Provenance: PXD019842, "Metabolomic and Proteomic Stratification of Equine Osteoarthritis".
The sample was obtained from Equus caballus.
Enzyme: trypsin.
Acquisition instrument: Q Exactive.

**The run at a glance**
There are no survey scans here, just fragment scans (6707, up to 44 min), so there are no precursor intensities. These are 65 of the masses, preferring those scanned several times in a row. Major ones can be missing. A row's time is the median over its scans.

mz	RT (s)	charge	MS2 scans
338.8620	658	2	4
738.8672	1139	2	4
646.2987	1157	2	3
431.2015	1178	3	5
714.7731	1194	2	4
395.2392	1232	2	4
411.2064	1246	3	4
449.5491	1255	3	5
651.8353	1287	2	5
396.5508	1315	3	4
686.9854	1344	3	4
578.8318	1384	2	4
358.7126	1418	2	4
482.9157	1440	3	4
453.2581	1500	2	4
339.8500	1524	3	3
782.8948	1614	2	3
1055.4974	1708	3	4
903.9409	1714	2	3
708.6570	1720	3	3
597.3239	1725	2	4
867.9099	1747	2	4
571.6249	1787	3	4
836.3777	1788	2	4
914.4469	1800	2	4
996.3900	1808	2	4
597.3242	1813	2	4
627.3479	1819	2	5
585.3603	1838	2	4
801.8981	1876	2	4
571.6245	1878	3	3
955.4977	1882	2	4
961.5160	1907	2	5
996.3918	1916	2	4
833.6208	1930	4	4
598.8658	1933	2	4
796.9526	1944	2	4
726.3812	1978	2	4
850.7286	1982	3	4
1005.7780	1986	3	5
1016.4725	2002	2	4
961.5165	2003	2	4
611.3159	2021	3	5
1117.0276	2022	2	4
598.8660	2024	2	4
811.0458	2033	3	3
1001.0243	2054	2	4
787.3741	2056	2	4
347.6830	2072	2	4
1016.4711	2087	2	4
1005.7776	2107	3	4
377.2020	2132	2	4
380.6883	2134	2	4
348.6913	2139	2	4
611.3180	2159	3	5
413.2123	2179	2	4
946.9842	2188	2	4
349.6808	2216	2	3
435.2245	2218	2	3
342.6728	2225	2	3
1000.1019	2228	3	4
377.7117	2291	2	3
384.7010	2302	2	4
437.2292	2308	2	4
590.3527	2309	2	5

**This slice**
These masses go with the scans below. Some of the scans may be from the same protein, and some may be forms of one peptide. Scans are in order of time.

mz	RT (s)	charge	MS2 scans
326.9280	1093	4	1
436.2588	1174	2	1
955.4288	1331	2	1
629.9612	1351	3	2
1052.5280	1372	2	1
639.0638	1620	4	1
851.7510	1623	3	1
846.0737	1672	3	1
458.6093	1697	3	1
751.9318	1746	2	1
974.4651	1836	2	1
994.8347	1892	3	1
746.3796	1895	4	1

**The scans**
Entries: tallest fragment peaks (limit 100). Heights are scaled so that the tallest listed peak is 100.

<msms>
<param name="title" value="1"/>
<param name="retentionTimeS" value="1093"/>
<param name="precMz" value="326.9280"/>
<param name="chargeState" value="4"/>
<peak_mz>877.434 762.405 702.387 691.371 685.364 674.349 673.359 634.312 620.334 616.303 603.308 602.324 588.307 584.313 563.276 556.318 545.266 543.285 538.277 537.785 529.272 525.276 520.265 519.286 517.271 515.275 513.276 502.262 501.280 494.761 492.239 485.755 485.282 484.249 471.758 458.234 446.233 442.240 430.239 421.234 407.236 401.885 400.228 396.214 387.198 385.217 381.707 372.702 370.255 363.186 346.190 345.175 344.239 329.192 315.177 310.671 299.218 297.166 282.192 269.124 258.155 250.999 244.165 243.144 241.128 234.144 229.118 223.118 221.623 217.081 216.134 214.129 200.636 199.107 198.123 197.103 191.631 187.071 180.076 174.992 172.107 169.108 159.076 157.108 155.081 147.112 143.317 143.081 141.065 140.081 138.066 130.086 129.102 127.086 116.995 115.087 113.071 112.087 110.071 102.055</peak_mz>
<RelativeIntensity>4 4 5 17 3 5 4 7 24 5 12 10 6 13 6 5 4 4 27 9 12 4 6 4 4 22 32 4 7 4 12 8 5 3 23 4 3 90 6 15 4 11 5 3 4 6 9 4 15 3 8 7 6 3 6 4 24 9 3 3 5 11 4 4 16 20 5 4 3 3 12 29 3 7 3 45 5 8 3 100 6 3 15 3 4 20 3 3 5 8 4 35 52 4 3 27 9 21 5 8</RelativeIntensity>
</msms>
Possible peptides: {"TGRIDAATRESK": 0.99}
Protein: Fibrinogen gamma chain (FGG, F6W2Y1)
Annotated peaks: E immonium (102.055), R-NH3 immonium (112.087), y1-H2O (129.102), y1-NH3 (130.086), b2-H2O (141.065), y1 (147.112), b2 (159.076), y2-H2O (216.134), y2 (234.144), b3-H2O (297.166), y5(2+) (310.671), b3 (315.177), ATR internal (329.192), y3-H2O (345.175), y6(2+) (346.190), y3 (363.186), y7-H2O(2+) (372.702), y7(2+) (381.707), RID internal (385.217), TRE internal (387.198), AATR internal (400.228), y11(3+) (401.885), GRID internal (442.240), ATRE internal (458.234), b9(2+) (471.758), y4-H2O (501.280), y4-NH3 (502.262), y4 (519.286), b5-H2O (525.276), b5 (543.285), y11(2+) (602.324), y5-NH3 (603.308), y5 (620.334), y6-H2O (673.359), y6-NH3 (674.349), b7 (685.364), y6 (691.371), y7 (762.405), y8 (877.434)

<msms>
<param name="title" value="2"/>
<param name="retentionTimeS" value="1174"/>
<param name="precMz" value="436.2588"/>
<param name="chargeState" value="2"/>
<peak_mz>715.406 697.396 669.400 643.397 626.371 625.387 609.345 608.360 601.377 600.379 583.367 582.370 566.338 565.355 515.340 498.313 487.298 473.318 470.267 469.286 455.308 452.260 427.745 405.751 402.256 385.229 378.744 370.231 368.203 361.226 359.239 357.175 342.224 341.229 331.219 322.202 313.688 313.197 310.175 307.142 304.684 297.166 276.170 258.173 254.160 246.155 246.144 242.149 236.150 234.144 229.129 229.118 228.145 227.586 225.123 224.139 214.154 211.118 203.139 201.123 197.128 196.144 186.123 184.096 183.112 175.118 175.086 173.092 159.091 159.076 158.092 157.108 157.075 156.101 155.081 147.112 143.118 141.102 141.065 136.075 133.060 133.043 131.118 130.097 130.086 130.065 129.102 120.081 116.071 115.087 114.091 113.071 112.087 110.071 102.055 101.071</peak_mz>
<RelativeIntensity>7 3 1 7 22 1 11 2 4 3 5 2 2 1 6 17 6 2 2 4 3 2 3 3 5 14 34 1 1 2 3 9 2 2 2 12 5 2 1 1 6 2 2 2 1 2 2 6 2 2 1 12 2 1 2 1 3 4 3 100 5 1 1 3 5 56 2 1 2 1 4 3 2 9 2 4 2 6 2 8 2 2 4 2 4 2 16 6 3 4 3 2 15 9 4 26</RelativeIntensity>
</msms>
Possible peptides: {"DIQLARR": 0.90}
Annotated peaks: Q immonium (101.071), R-NH3 immonium (112.087), y1-H2O (157.108), y1-NH3 (158.092), y1 (175.118), a2 (201.123), IQ-CO internal (214.154), AR internal (228.145), b2 (229.118), IQ internal (242.149), y4(2+) (258.173), y5-NH3(2+) (313.688), y5(2+) (322.202), y2 (331.219), LAR internal (341.229), b3 (357.175), y6-NH3(2+) (370.231), y6(2+) (378.744), y3-NH3 (385.229), y3 (402.256), precursor-NH3(2+) (427.745), QLAR internal (469.286), y4-NH3 (498.313), y4 (515.340), y5-NH3 (626.371), y5 (643.397), a6 (669.400), b6 (697.396)

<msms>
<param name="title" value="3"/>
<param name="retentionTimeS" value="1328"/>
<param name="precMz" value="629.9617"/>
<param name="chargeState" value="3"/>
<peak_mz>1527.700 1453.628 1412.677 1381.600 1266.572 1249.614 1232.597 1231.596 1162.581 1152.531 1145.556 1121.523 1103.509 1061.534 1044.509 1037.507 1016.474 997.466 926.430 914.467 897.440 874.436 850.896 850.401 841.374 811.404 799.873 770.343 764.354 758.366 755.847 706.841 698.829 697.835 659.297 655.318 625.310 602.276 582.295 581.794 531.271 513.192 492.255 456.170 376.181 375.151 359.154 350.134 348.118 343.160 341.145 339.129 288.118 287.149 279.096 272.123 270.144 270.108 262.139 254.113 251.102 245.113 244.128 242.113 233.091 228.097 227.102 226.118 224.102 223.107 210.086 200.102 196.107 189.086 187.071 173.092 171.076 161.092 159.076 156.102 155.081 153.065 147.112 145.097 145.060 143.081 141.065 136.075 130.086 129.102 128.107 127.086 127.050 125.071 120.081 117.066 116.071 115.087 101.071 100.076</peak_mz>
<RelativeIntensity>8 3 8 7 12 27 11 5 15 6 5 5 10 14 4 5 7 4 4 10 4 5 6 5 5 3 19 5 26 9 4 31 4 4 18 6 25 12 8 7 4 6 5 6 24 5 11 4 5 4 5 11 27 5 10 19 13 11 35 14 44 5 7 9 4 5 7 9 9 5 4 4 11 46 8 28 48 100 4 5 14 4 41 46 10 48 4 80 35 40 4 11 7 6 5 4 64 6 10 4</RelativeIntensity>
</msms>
Possible peptides: {"TSTADYSTFRVGPENDK": 0.99}
Protein: Fibrinogen gamma chain (FGG, F6W2Y1)
Annotated peaks: F immonium (120.081), GP-CO internal (127.086), y1-H2O (129.102), y1-NH3 (130.086), Y immonium (136.075), TA-CO internal (145.097), y1 (147.112), GP internal (155.081), AD-CO internal (159.076), a2 (161.092), b2-H2O (171.076), TA internal (173.092), AD internal (187.071), b2 (189.086), YS-CO internal (223.107), PE internal (227.102), YS-H2O internal (233.091), y2-H2O (244.128), y2-NH3 (245.113), YS internal (251.102), y2 (262.139), TAD-H2O internal (270.108), b3-H2O (272.123), DY internal (279.096), TAD internal (288.118), PEN internal (341.145), b4-H2O (343.160), ADY internal (350.134), y3-NH3 (359.154), STAD internal (375.151), y3 (376.181), PEND internal (456.170), STFR internal (492.255), y9(2+) (531.271), y10(2+) (581.794), y10(2+) iso1 (582.295), y5 (602.276), y11(2+) (625.310), y6 (659.297), y12-H2O(2+) (697.835), y12(2+) (706.841), y13-NH3(2+) (755.847), y7 (758.366), y13(2+) (764.354), y14(2+) (799.873), y15(2+) (850.401), y15(2+) iso1 (850.896), y8-NH3 (897.440), y8 (914.467), y9-NH3 (1044.509), y9 (1061.534), y10-NH3 (1145.556), y10 (1162.581), y11-H2O (1231.596), y11-NH3 (1232.597), y11 (1249.614), y12 (1412.677), y13 (1527.700)

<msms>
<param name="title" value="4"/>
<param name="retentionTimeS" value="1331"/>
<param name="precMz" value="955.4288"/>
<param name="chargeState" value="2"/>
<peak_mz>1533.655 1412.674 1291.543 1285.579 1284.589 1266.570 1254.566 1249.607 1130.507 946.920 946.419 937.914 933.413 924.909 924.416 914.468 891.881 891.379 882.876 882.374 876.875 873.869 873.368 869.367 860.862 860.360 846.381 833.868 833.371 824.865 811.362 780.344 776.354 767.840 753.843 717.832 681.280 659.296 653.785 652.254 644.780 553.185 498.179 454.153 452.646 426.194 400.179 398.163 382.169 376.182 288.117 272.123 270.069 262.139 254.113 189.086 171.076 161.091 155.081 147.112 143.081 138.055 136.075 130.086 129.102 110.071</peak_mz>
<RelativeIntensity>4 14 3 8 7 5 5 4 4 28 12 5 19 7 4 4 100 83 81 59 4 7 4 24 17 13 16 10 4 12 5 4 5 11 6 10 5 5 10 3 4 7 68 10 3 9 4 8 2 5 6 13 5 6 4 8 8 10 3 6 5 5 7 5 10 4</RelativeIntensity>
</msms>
Against scan 3, the neutral mass is about 21.98 Da heavier. Shared peaks include scan 3's b2, y1, y2, y3, y6, y8, y11 and y12.
Possible peptides: {"TSTADYSTFRVGPENDK and a sodium ion in place of a proton (+21.982 Da), position not fixed by the fragments": 0.90}
Protein: Fibrinogen gamma chain (FGG, F6W2Y1)
Annotated peaks: y1-H2O (129.102), y1-NH3 (130.086), Y immonium (136.075), y1 (147.112), a2 (161.091), b2-H2O (171.076), b2 (189.086), y2 (262.139), b3-H2O (272.123), y3 (376.182), GPEN internal (398.163), b5 (498.179), y6 (659.296), b14(2+) (767.840), b15(2+) (824.865), b16-H2O(2+) (873.368), b16-NH3(2+) (873.869), b16(2+) (882.374), b16(2+) iso1 (882.876), y8 (914.468), precursor-H2O(2+) (946.419), precursor-NH3(2+) (946.920), y11 (1249.607), b12-NH3 (1291.543), y12 (1412.674)

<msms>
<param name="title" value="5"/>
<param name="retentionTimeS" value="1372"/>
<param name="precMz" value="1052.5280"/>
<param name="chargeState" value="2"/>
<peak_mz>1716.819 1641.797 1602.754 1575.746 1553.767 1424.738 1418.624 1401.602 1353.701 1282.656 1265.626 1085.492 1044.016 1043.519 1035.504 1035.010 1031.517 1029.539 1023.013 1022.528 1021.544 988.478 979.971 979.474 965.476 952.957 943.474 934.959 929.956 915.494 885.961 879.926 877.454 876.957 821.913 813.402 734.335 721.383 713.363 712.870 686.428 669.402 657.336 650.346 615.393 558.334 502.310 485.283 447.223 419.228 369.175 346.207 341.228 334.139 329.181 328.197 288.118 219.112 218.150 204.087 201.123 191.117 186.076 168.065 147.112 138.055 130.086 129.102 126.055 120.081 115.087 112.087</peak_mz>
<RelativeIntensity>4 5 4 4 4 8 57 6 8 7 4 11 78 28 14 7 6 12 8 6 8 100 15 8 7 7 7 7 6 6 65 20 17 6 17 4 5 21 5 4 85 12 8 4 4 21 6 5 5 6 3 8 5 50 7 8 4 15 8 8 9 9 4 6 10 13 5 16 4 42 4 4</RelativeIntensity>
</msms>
Possible peptides: {"FADLSEAANRNNDALRQAK": 0.99}
Protein: Vimentin (VIM, F7B5C4)
Annotated peaks: R-NH3 immonium (112.087), F immonium (120.081), y1-H2O (129.102), y1-NH3 (130.086), y1 (147.112), a2 (191.117), y2-NH3 (201.123), y2 (218.150), b2 (219.112), SEA internal (288.118), y3-H2O (328.197), y3-NH3 (329.181), b3 (334.139), ALR internal (341.228), y3 (346.207), a4 (419.228), b4 (447.223), y4-NH3 (485.283), y4 (502.310), y5 (615.393), y11(2+) (650.346), y6-NH3 (669.402), y6 (686.428), y13-NH3(2+) (712.870), y13(2+) (721.383), b7 (734.335), y16-H2O(2+) (876.957), y16-NH3(2+) (877.454), b16(2+) (879.926), y16(2+) (885.961), y8 (915.494), b17-H2O(2+) (934.959), y17(2+) (943.474), b18(2+) (979.474), b18(2+) iso1 (979.971), y9 (1029.539), precursor-H2O(2+) (1043.519), precursor-NH3(2+) (1044.016), y11-NH3 (1282.656), y12-NH3 (1353.701), b13-NH3 (1401.602), b13 (1418.624), y13-NH3 (1424.738), y14-NH3 (1553.767), b15 (1602.754)

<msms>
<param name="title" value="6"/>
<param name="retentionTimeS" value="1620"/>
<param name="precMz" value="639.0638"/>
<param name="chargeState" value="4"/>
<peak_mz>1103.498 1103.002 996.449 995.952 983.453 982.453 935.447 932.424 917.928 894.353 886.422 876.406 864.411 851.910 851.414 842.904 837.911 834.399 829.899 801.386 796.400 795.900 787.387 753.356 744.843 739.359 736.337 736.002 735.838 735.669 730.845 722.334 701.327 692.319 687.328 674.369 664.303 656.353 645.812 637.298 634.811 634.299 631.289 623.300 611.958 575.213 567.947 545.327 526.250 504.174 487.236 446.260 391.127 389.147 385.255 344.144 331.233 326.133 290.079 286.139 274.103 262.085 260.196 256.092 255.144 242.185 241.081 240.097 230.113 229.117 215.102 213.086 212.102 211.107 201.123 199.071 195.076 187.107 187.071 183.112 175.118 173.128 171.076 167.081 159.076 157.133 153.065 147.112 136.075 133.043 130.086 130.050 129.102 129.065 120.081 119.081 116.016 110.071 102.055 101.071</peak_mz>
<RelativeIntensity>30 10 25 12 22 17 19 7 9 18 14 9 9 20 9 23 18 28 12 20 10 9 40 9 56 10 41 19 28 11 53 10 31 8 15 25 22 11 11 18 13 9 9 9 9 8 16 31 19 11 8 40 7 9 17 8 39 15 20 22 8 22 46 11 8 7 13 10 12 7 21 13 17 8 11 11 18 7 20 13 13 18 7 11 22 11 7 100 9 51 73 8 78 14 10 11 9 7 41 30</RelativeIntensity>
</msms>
Possible peptides: {"QESNEYRRQVQSLTC[+57.0215]EVDALK": 0.99}
Protein: Vimentin (VIM, F7B5C4)
Annotated peaks: a1 (101.071), E immonium (102.055), y1-H2O (129.102), y1-NH3 (130.086), C(cam) immonium (133.043), Y immonium (136.075), y1 (147.112), a2 (230.113), b2-H2O (240.097), b2-NH3 (241.081), y2-H2O (242.185), y2 (260.196), VDA internal (286.139), EVD-H2O internal (326.133), y3 (331.233), EVD internal (344.144), C[+57.0215]EV internal (389.147), TC[+57.0215]E internal (391.127), y4 (446.260), C[+57.0215]EVD internal (504.174), y5 (545.327), precursor-NH3(4+) (634.811), b10-NH3(2+) (637.298), b10(2+) (645.812), y6-H2O (656.353), y6 (674.369), b11-NH3(2+) (701.327), b12-NH3(2+) (744.843), b12(2+) (753.356), b13-NH3(2+) (801.386), y7 (834.399), b14-H2O(2+) (851.414), b14-NH3(2+) (851.910), y8 (935.447), b16-H2O(2+) (995.952), b16-NH3(2+) (996.449), b18-H2O(2+) (1103.002), b18-NH3(2+) (1103.498)

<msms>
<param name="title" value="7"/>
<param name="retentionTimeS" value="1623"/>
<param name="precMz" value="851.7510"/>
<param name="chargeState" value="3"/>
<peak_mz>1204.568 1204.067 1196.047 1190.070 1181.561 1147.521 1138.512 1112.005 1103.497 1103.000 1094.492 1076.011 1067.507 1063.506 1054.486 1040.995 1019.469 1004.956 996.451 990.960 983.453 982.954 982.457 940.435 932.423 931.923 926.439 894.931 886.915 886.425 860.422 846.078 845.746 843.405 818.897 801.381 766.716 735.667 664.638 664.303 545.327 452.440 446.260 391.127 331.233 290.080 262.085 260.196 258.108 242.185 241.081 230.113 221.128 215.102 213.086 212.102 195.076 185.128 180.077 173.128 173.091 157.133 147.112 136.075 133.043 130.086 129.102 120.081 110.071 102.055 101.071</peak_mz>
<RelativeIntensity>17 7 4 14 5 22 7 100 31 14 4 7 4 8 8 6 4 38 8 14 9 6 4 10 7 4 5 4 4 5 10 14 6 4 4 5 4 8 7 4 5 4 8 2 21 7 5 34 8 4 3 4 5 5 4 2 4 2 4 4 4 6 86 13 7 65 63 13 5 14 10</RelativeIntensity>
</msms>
The same neutral mass as scan 6, at another charge and at about the same time. The peaks in common include that scan's y1, y2, y3, y4 and y5.
Possible peptides: {"QESNEYRRQVQSLTC[+57.0215]EVDALK": 0.90}
Protein: Vimentin (VIM, F7B5C4)
Annotated peaks: a1 (101.071), E immonium (102.055), y1-H2O (129.102), y1-NH3 (130.086), C(cam) immonium (133.043), Y immonium (136.075), y1 (147.112), AL-CO internal (157.133), AL internal (185.128), VD internal (215.102), a2 (230.113), b2-NH3 (241.081), y2-H2O (242.185), b2 (258.108), y2 (260.196), TC[+57.0215] internal (262.085), C[+57.0215]E internal (290.080), y3 (331.233), TC[+57.0215]E internal (391.127), y4 (446.260), y5 (545.327), b13-NH3(2+) (801.381), precursor-H2O(3+) (845.746), precursor-NH3(3+) (846.078), b14(2+) (860.422), b15-NH3(2+) (931.923), b15-NH3(2+) iso1 (932.423), b15(2+) (940.435), b16-NH3(2+) (996.451), b16(2+) (1004.956), b17(2+) (1054.486), b18-H2O(2+) (1103.000), b18-NH3(2+) (1103.497), b18(2+) (1112.005), b19-H2O(2+) (1138.512), b19(2+) (1147.521), b20(2+) (1204.067), y20-NH3(2+) (1204.568)

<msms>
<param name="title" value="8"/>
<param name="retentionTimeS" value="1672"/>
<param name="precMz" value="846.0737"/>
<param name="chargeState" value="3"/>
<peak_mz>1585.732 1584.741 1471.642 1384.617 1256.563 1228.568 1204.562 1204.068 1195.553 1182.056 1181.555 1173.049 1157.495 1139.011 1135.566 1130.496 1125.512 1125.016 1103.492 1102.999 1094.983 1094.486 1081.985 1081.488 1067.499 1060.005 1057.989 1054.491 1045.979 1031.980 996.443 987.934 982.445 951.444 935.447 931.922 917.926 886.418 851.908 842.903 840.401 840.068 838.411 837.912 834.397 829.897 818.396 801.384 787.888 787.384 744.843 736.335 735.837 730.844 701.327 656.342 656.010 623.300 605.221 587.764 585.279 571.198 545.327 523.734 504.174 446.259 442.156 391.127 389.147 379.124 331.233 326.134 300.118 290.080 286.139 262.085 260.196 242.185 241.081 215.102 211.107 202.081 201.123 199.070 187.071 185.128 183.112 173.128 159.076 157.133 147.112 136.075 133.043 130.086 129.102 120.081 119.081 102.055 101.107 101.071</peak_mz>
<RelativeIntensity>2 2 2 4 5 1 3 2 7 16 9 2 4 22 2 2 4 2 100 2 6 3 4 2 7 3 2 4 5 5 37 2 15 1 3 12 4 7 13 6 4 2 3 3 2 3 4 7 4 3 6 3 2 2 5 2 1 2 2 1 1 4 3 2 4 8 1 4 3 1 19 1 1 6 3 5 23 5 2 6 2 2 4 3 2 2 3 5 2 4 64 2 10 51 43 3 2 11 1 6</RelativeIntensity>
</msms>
Relative to scan 6, this peptide measures about 17.03 Da lighter. Shared peaks include that scan's y1, y2, y3, y4, y5, y7 and y8. Moved by the same mass, divided by the ion's charge: that scan's b12(2+) to 744.843.
Possible peptides: {"[-17.0265]-QESNEYRRQVQSLTC[+57.0215]EVDALK": 0.99}
Protein: Vimentin (VIM, F7B5C4)
Annotated peaks: Q immonium (101.071), K immonium (101.107), E immonium (102.055), y1-H2O (129.102), y1-NH3 (130.086), C(cam) immonium (133.043), Y immonium (136.075), y1 (147.112), AL-CO internal (157.133), DA-CO internal (159.076), SL-CO internal (173.128), SL-H2O internal (183.112), AL internal (185.128), DA internal (187.071), SL internal (201.123), SN internal (202.081), VD internal (215.102), b2 (241.081), y2-H2O (242.185), y2 (260.196), TC[+57.0215] internal (262.085), VDA internal (286.139), C[+57.0215]E internal (290.080), a3 (300.118), y3 (331.233), C[+57.0215]EV internal (389.147), TC[+57.0215]E internal (391.127), b4 (442.156), y4 (446.259), C[+57.0215]EVD internal (504.174), b8(2+) (523.734), y5 (545.327), b5 (571.198), b9(2+) (587.764), b11(2+) (701.327), b12-H2O(2+) (735.837), b12-NH3(2+) (736.335), b12(2+) (744.843), b13(2+) (801.384), y7 (834.397), precursor-H2O(3+) (840.068), precursor-NH3(3+) (840.401), b14-H2O(2+) (842.903), b14(2+) (851.908), b15(2+) (931.922), y8 (935.447), b16-NH3(2+) (987.934), b16(2+) (996.443), b17(2+) (1045.979), b18-H2O(2+) (1094.486), b18-NH3(2+) (1094.983), b18(2+) (1103.492), b19-NH3(2+) (1130.496), y10 (1135.566), b19(2+) (1139.011), b9-NH3 (1157.495), b20(2+) (1195.553), b10-NH3 (1256.563), b11-NH3 (1384.617), b12-NH3 (1471.642), b13-NH3 (1584.741), b13-NH3 iso1 (1585.732)

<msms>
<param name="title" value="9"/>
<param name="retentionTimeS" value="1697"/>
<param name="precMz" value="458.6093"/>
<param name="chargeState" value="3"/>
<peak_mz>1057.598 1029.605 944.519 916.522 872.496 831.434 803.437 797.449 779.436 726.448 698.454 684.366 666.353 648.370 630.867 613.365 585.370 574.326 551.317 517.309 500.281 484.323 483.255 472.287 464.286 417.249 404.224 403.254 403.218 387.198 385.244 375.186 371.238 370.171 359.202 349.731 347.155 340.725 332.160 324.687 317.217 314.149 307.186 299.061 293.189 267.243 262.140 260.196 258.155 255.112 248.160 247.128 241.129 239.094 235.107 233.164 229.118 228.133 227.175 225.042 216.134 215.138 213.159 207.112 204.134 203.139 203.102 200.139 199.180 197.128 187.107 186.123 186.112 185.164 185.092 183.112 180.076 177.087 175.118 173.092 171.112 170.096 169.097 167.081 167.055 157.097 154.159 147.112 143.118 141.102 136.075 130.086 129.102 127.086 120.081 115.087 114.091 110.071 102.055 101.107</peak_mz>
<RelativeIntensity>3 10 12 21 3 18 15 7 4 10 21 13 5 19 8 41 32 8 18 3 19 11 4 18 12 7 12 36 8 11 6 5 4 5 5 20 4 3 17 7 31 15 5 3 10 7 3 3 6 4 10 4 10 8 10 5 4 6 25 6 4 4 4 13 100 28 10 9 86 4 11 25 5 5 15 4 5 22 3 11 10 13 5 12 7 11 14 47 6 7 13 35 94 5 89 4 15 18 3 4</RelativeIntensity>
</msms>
Possible peptides: {"LLTRELPSFLGK": 0.99}
Protein: Protein S100 (S100A4, F6UF75)
Annotated peaks: K immonium (101.107), E immonium (102.055), F immonium (120.081), y1-H2O (129.102), y1-NH3 (130.086), LG-CO internal (143.118), y1 (147.112), PS-CO internal (157.097), PS-H2O internal (167.081), LG internal (171.112), PS internal (185.092), y2-H2O (186.123), y2-NH3 (187.107), LT-H2O internal (197.128), a2 (199.180), y2 (204.134), SF-CO internal (207.112), LT internal (215.138), b2 (227.175), SF internal (235.107), TR internal (258.155), b5(2+) (307.186), PSF-H2O internal (314.149), y3 (317.217), y6(2+) (324.687), PSF internal (332.160), LTR internal (371.238), TRE internal (387.198), y4 (464.286), b4 (484.323), LTRE internal (500.281), y5 (551.317), y10(2+) (574.326), a5 (585.370), b5 (613.365), y11(2+) (630.867), y6 (648.370), a6 (698.454), b6 (726.448), a9 (1029.605), b9 (1057.598)

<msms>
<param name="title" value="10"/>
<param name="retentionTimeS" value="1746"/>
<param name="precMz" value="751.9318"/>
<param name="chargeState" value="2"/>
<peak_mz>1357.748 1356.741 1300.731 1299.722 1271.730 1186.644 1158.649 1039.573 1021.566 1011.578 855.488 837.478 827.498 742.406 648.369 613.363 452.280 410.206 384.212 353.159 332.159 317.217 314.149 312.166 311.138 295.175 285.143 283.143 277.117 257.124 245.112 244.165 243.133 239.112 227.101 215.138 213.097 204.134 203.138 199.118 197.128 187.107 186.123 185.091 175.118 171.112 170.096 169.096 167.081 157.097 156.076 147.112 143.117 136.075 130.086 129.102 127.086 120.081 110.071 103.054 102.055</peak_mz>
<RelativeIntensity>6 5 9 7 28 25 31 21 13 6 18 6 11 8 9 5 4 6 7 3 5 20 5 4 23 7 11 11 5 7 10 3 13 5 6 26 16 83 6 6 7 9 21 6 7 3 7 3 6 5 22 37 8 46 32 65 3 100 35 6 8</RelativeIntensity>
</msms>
Against scan 9, this peptide measures about 129.04 Da heavier. The peaks in common include that scan's y1, y2, y3 and y6. Shifted by that mass: that scan's b4 to 613.363 (b5 here), b5 to 742.406 (b6 here), b6 to 855.488 (b7 here), b9 to 1186.644 (b10 here).
Possible peptides: {"ELLTRELPSFLGK": 0.99}
Protein: Protein S100 (S100A4, F6UF75)
Annotated peaks: a1 (102.055), F immonium (120.081), y1-H2O (129.102), y1-NH3 (130.086), LG-CO internal (143.117), y1 (147.112), PS-CO internal (157.097), PS-H2O internal (167.081), LG internal (171.112), PS internal (185.091), y2-H2O (186.123), y2-NH3 (187.107), y2 (204.134), a2 (215.138), b2 (243.133), PSF-H2O internal (314.149), y3 (317.217), PSF internal (332.159), b5 (613.363), y6 (648.369), b6 (742.406), a7 (827.498), b7-H2O (837.478), b7 (855.488), a9 (1011.578), b9-H2O (1021.566), b9 (1039.573), a10 (1158.649), b10 (1186.644), a11 (1271.730), b11 (1299.722), b11 iso1 (1300.731), b12 (1356.741), b12 iso1 (1357.748)

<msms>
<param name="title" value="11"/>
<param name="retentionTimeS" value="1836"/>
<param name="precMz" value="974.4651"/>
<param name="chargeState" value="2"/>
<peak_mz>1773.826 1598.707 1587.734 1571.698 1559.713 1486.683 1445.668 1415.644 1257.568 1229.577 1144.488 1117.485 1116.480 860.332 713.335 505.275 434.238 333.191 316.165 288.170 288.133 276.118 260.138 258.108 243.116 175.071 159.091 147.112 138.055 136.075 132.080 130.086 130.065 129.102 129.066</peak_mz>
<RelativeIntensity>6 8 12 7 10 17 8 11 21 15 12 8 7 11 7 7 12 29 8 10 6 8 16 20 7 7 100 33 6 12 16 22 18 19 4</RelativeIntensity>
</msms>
Possible peptides: {"SSTLNGYDNGIIWATWK plus a sodium ion in place of a proton (+21.982 Da), site not determined": 0.90}
Protein: Fibrinogen gamma chain (FGG, F6W2Y1)
Annotated peaks: y1-H2O (129.102), y1-NH3 (130.086), Y immonium (136.075), y1 (147.112), W immonium (159.091), b2 (175.071), b3-H2O (258.108), TW-CO internal (260.138), b3 (276.118), TW internal (288.133), y2-NH3 (316.165), y2 (333.191), y3 (434.238), y4 (505.275), b8 (860.332), b11 (1144.488), a12 (1229.577), b12 (1257.568), y12 (1445.668), y13 (1559.713), b15-NH3 (1598.707)

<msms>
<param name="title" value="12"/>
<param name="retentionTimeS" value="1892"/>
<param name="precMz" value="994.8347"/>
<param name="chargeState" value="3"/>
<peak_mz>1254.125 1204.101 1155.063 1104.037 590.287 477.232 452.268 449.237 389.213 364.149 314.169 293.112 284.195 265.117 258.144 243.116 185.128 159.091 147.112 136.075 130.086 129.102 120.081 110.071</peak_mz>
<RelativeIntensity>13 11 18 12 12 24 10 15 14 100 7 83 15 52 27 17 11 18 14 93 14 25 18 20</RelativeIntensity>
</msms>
Possible peptides: {"YEALVVTHESTIRFLQDIYNSNNQK": 0.90}
Protein: Fibrinogen gamma chain (FGG, F6W2Y1)
Annotated peaks: H immonium (110.071), F immonium (120.081), y1-H2O (129.102), y1-NH3 (130.086), Y immonium (136.075), y1 (147.112), AL internal (185.128), y2-NH3 (258.144), a2 (265.117), ALV internal (284.195), b2 (293.112), EAL internal (314.169), b3 (364.149), y3 (389.213), a4 (449.237), b4 (477.232), y5 (590.287), y18(2+) (1104.037), y20(2+) (1204.101)

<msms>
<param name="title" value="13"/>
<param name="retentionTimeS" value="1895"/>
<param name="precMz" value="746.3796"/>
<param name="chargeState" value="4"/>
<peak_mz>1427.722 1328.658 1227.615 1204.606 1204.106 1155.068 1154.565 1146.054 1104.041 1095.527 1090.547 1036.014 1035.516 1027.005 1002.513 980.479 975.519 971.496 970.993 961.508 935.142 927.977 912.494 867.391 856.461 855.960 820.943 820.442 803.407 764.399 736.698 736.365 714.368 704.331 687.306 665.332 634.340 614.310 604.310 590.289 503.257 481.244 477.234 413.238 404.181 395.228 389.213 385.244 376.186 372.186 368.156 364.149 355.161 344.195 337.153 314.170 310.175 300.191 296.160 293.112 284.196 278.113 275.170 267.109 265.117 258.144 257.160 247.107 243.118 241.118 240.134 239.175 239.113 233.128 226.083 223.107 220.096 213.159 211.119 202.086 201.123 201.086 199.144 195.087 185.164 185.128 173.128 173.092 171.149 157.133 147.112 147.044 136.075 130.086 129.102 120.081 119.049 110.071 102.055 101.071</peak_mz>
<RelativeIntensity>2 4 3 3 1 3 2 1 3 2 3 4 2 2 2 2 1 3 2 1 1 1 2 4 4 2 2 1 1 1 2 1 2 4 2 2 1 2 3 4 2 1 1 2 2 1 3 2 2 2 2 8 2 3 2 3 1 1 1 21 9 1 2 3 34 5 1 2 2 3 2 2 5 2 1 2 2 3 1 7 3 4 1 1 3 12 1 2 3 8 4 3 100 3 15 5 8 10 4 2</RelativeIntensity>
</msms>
The same neutral mass as scan 12, in a different charge state and at about the same time. Recurring here: scan 12's b2, b3, b4, y1, y3, y5, y18(2+) and y20(2+).
Possible peptides: {"YEALVVTHESTIRFLQDIYNSNNQK": 0.99}
Protein: Fibrinogen gamma chain (FGG, F6W2Y1)
Annotated peaks: Q immonium (101.071), E immonium (102.055), H immonium (110.071), F immonium (120.081), y1-H2O (129.102), y1-NH3 (130.086), Y immonium (136.075), y1 (147.112), AL-CO internal (157.133), VV-CO internal (171.149), EA-CO internal (173.092), VT-CO internal (173.128), AL internal (185.128), LV-CO internal (185.164), VV internal (199.144), EA internal (201.086), VT internal (201.123), TH-CO internal (211.119), LV internal (213.159), TH internal (239.113), y2-H2O (257.160), y2-NH3 (258.144), a2 (265.117), HE internal (267.109), y2 (275.170), YN internal (278.113), ALV internal (284.196), b2 (293.112), EAL-H2O internal (296.160), VVT internal (300.191), EAL internal (314.170), b3 (364.149), THE internal (368.156), y3-NH3 (372.186), y3 (389.213), EALV internal (413.238), b4 (477.234), y4 (503.257), y5 (590.289), y6-NH3 (687.306), y6 (704.331), y18(3+) (736.365), y18(3+) iso1 (736.698), y7 (867.391), y16(2+) (970.993), y16(2+) iso1 (971.496), y8 (980.479), y17-NH3(2+) (1027.005), y17(2+) (1035.516), y17(2+) iso1 (1036.014), y18(2+) (1104.041), y19-NH3(2+) (1146.054), y19(2+) (1154.565), y19(2+) iso1 (1155.068), y20(2+) (1204.106), y20(2+) iso1 (1204.606)

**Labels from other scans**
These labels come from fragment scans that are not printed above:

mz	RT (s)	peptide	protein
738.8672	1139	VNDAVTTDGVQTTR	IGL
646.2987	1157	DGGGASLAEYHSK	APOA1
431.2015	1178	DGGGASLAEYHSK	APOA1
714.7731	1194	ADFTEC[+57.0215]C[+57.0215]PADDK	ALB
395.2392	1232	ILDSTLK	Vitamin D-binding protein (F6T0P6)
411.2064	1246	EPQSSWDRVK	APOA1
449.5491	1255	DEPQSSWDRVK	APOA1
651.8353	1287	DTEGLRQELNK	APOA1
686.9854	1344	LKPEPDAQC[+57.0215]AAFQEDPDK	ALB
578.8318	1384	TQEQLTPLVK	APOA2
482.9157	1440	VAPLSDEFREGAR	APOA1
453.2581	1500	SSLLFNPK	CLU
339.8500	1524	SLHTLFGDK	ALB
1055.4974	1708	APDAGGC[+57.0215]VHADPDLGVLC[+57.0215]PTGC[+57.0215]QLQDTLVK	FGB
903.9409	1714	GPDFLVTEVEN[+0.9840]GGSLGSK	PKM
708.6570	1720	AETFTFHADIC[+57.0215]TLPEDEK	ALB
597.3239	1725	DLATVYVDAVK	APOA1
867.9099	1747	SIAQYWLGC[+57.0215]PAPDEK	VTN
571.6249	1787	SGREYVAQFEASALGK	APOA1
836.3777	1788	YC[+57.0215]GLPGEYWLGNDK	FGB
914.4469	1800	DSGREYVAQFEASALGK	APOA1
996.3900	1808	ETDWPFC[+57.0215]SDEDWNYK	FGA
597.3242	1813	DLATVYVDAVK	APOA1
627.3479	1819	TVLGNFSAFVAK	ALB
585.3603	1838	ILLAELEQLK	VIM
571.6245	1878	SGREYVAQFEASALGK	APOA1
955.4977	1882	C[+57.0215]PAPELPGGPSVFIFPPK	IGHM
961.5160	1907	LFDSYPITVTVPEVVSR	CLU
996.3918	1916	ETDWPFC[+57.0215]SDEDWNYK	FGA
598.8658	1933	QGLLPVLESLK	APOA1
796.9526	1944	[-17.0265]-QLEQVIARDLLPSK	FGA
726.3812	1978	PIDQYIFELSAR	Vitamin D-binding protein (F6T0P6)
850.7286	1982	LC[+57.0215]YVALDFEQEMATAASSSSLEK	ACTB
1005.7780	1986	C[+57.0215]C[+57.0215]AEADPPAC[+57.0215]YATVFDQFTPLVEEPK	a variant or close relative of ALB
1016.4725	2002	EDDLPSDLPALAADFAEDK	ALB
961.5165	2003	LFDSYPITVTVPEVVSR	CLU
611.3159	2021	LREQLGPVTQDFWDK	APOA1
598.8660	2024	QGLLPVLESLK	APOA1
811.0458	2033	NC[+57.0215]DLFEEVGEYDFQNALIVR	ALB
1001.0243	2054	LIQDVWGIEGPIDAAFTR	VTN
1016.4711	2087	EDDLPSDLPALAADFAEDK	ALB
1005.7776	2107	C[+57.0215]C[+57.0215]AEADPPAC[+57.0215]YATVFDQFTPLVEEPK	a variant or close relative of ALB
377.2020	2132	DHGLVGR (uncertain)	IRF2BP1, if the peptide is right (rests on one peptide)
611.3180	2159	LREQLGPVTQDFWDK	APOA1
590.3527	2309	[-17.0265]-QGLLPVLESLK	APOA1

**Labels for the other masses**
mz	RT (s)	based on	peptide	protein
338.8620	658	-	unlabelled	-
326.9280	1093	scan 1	TGRIDAATRESK	FGG
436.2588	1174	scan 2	DIQLARR	-
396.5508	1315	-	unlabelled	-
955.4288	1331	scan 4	TSTADYSTFRVGPENDK and a sodium ion in place of a proton (+21.982 Da), position not fixed by the fragments	FGG
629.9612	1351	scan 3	TSTADYSTFRVGPENDK	FGG
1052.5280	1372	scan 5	FADLSEAANRNNDALRQAK	VIM
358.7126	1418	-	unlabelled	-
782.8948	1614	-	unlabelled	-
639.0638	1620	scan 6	QESNEYRRQVQSLTC[+57.0215]EVDALK	VIM
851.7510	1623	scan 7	QESNEYRRQVQSLTC[+57.0215]EVDALK	VIM
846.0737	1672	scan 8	[-17.0265]-QESNEYRRQVQSLTC[+57.0215]EVDALK	VIM
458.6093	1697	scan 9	LLTRELPSFLGK	S100A4
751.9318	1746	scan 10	ELLTRELPSFLGK	S100A4
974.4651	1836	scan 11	SSTLNGYDNGIIWATWK and a sodium ion in place of a proton (+21.982 Da), position not fixed by the fragments	FGG
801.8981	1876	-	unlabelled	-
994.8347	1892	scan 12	YEALVVTHESTIRFLQDIYNSNNQK	FGG
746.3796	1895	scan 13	YEALVVTHESTIRFLQDIYNSNNQK	FGG
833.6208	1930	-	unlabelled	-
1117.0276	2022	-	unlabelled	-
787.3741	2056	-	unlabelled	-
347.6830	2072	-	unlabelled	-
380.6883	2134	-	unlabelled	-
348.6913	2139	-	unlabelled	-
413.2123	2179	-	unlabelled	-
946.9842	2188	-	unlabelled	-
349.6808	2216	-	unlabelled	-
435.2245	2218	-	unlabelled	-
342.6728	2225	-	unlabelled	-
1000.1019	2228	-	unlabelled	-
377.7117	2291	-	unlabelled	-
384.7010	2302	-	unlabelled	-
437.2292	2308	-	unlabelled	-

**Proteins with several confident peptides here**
- Scans 1, 3, 4, 11, 12 and 13: 4 peptides of Fibrinogen gamma chain (FGG, F6W2Y1). These scans cover residues 102-113, 122-146, 290-306 and 390-406 of its 444 residues.
- Scans 5, 6, 7 and 8: 2 peptides of Vimentin (VIM, F7B5C4). These scans cover residues 295-334 of its 471 residues.
- Scans 9 and 10: 2 peptides of Protein S100 (S100A4, F6UF75). These scans cover residues 36-48 of its 101 residues.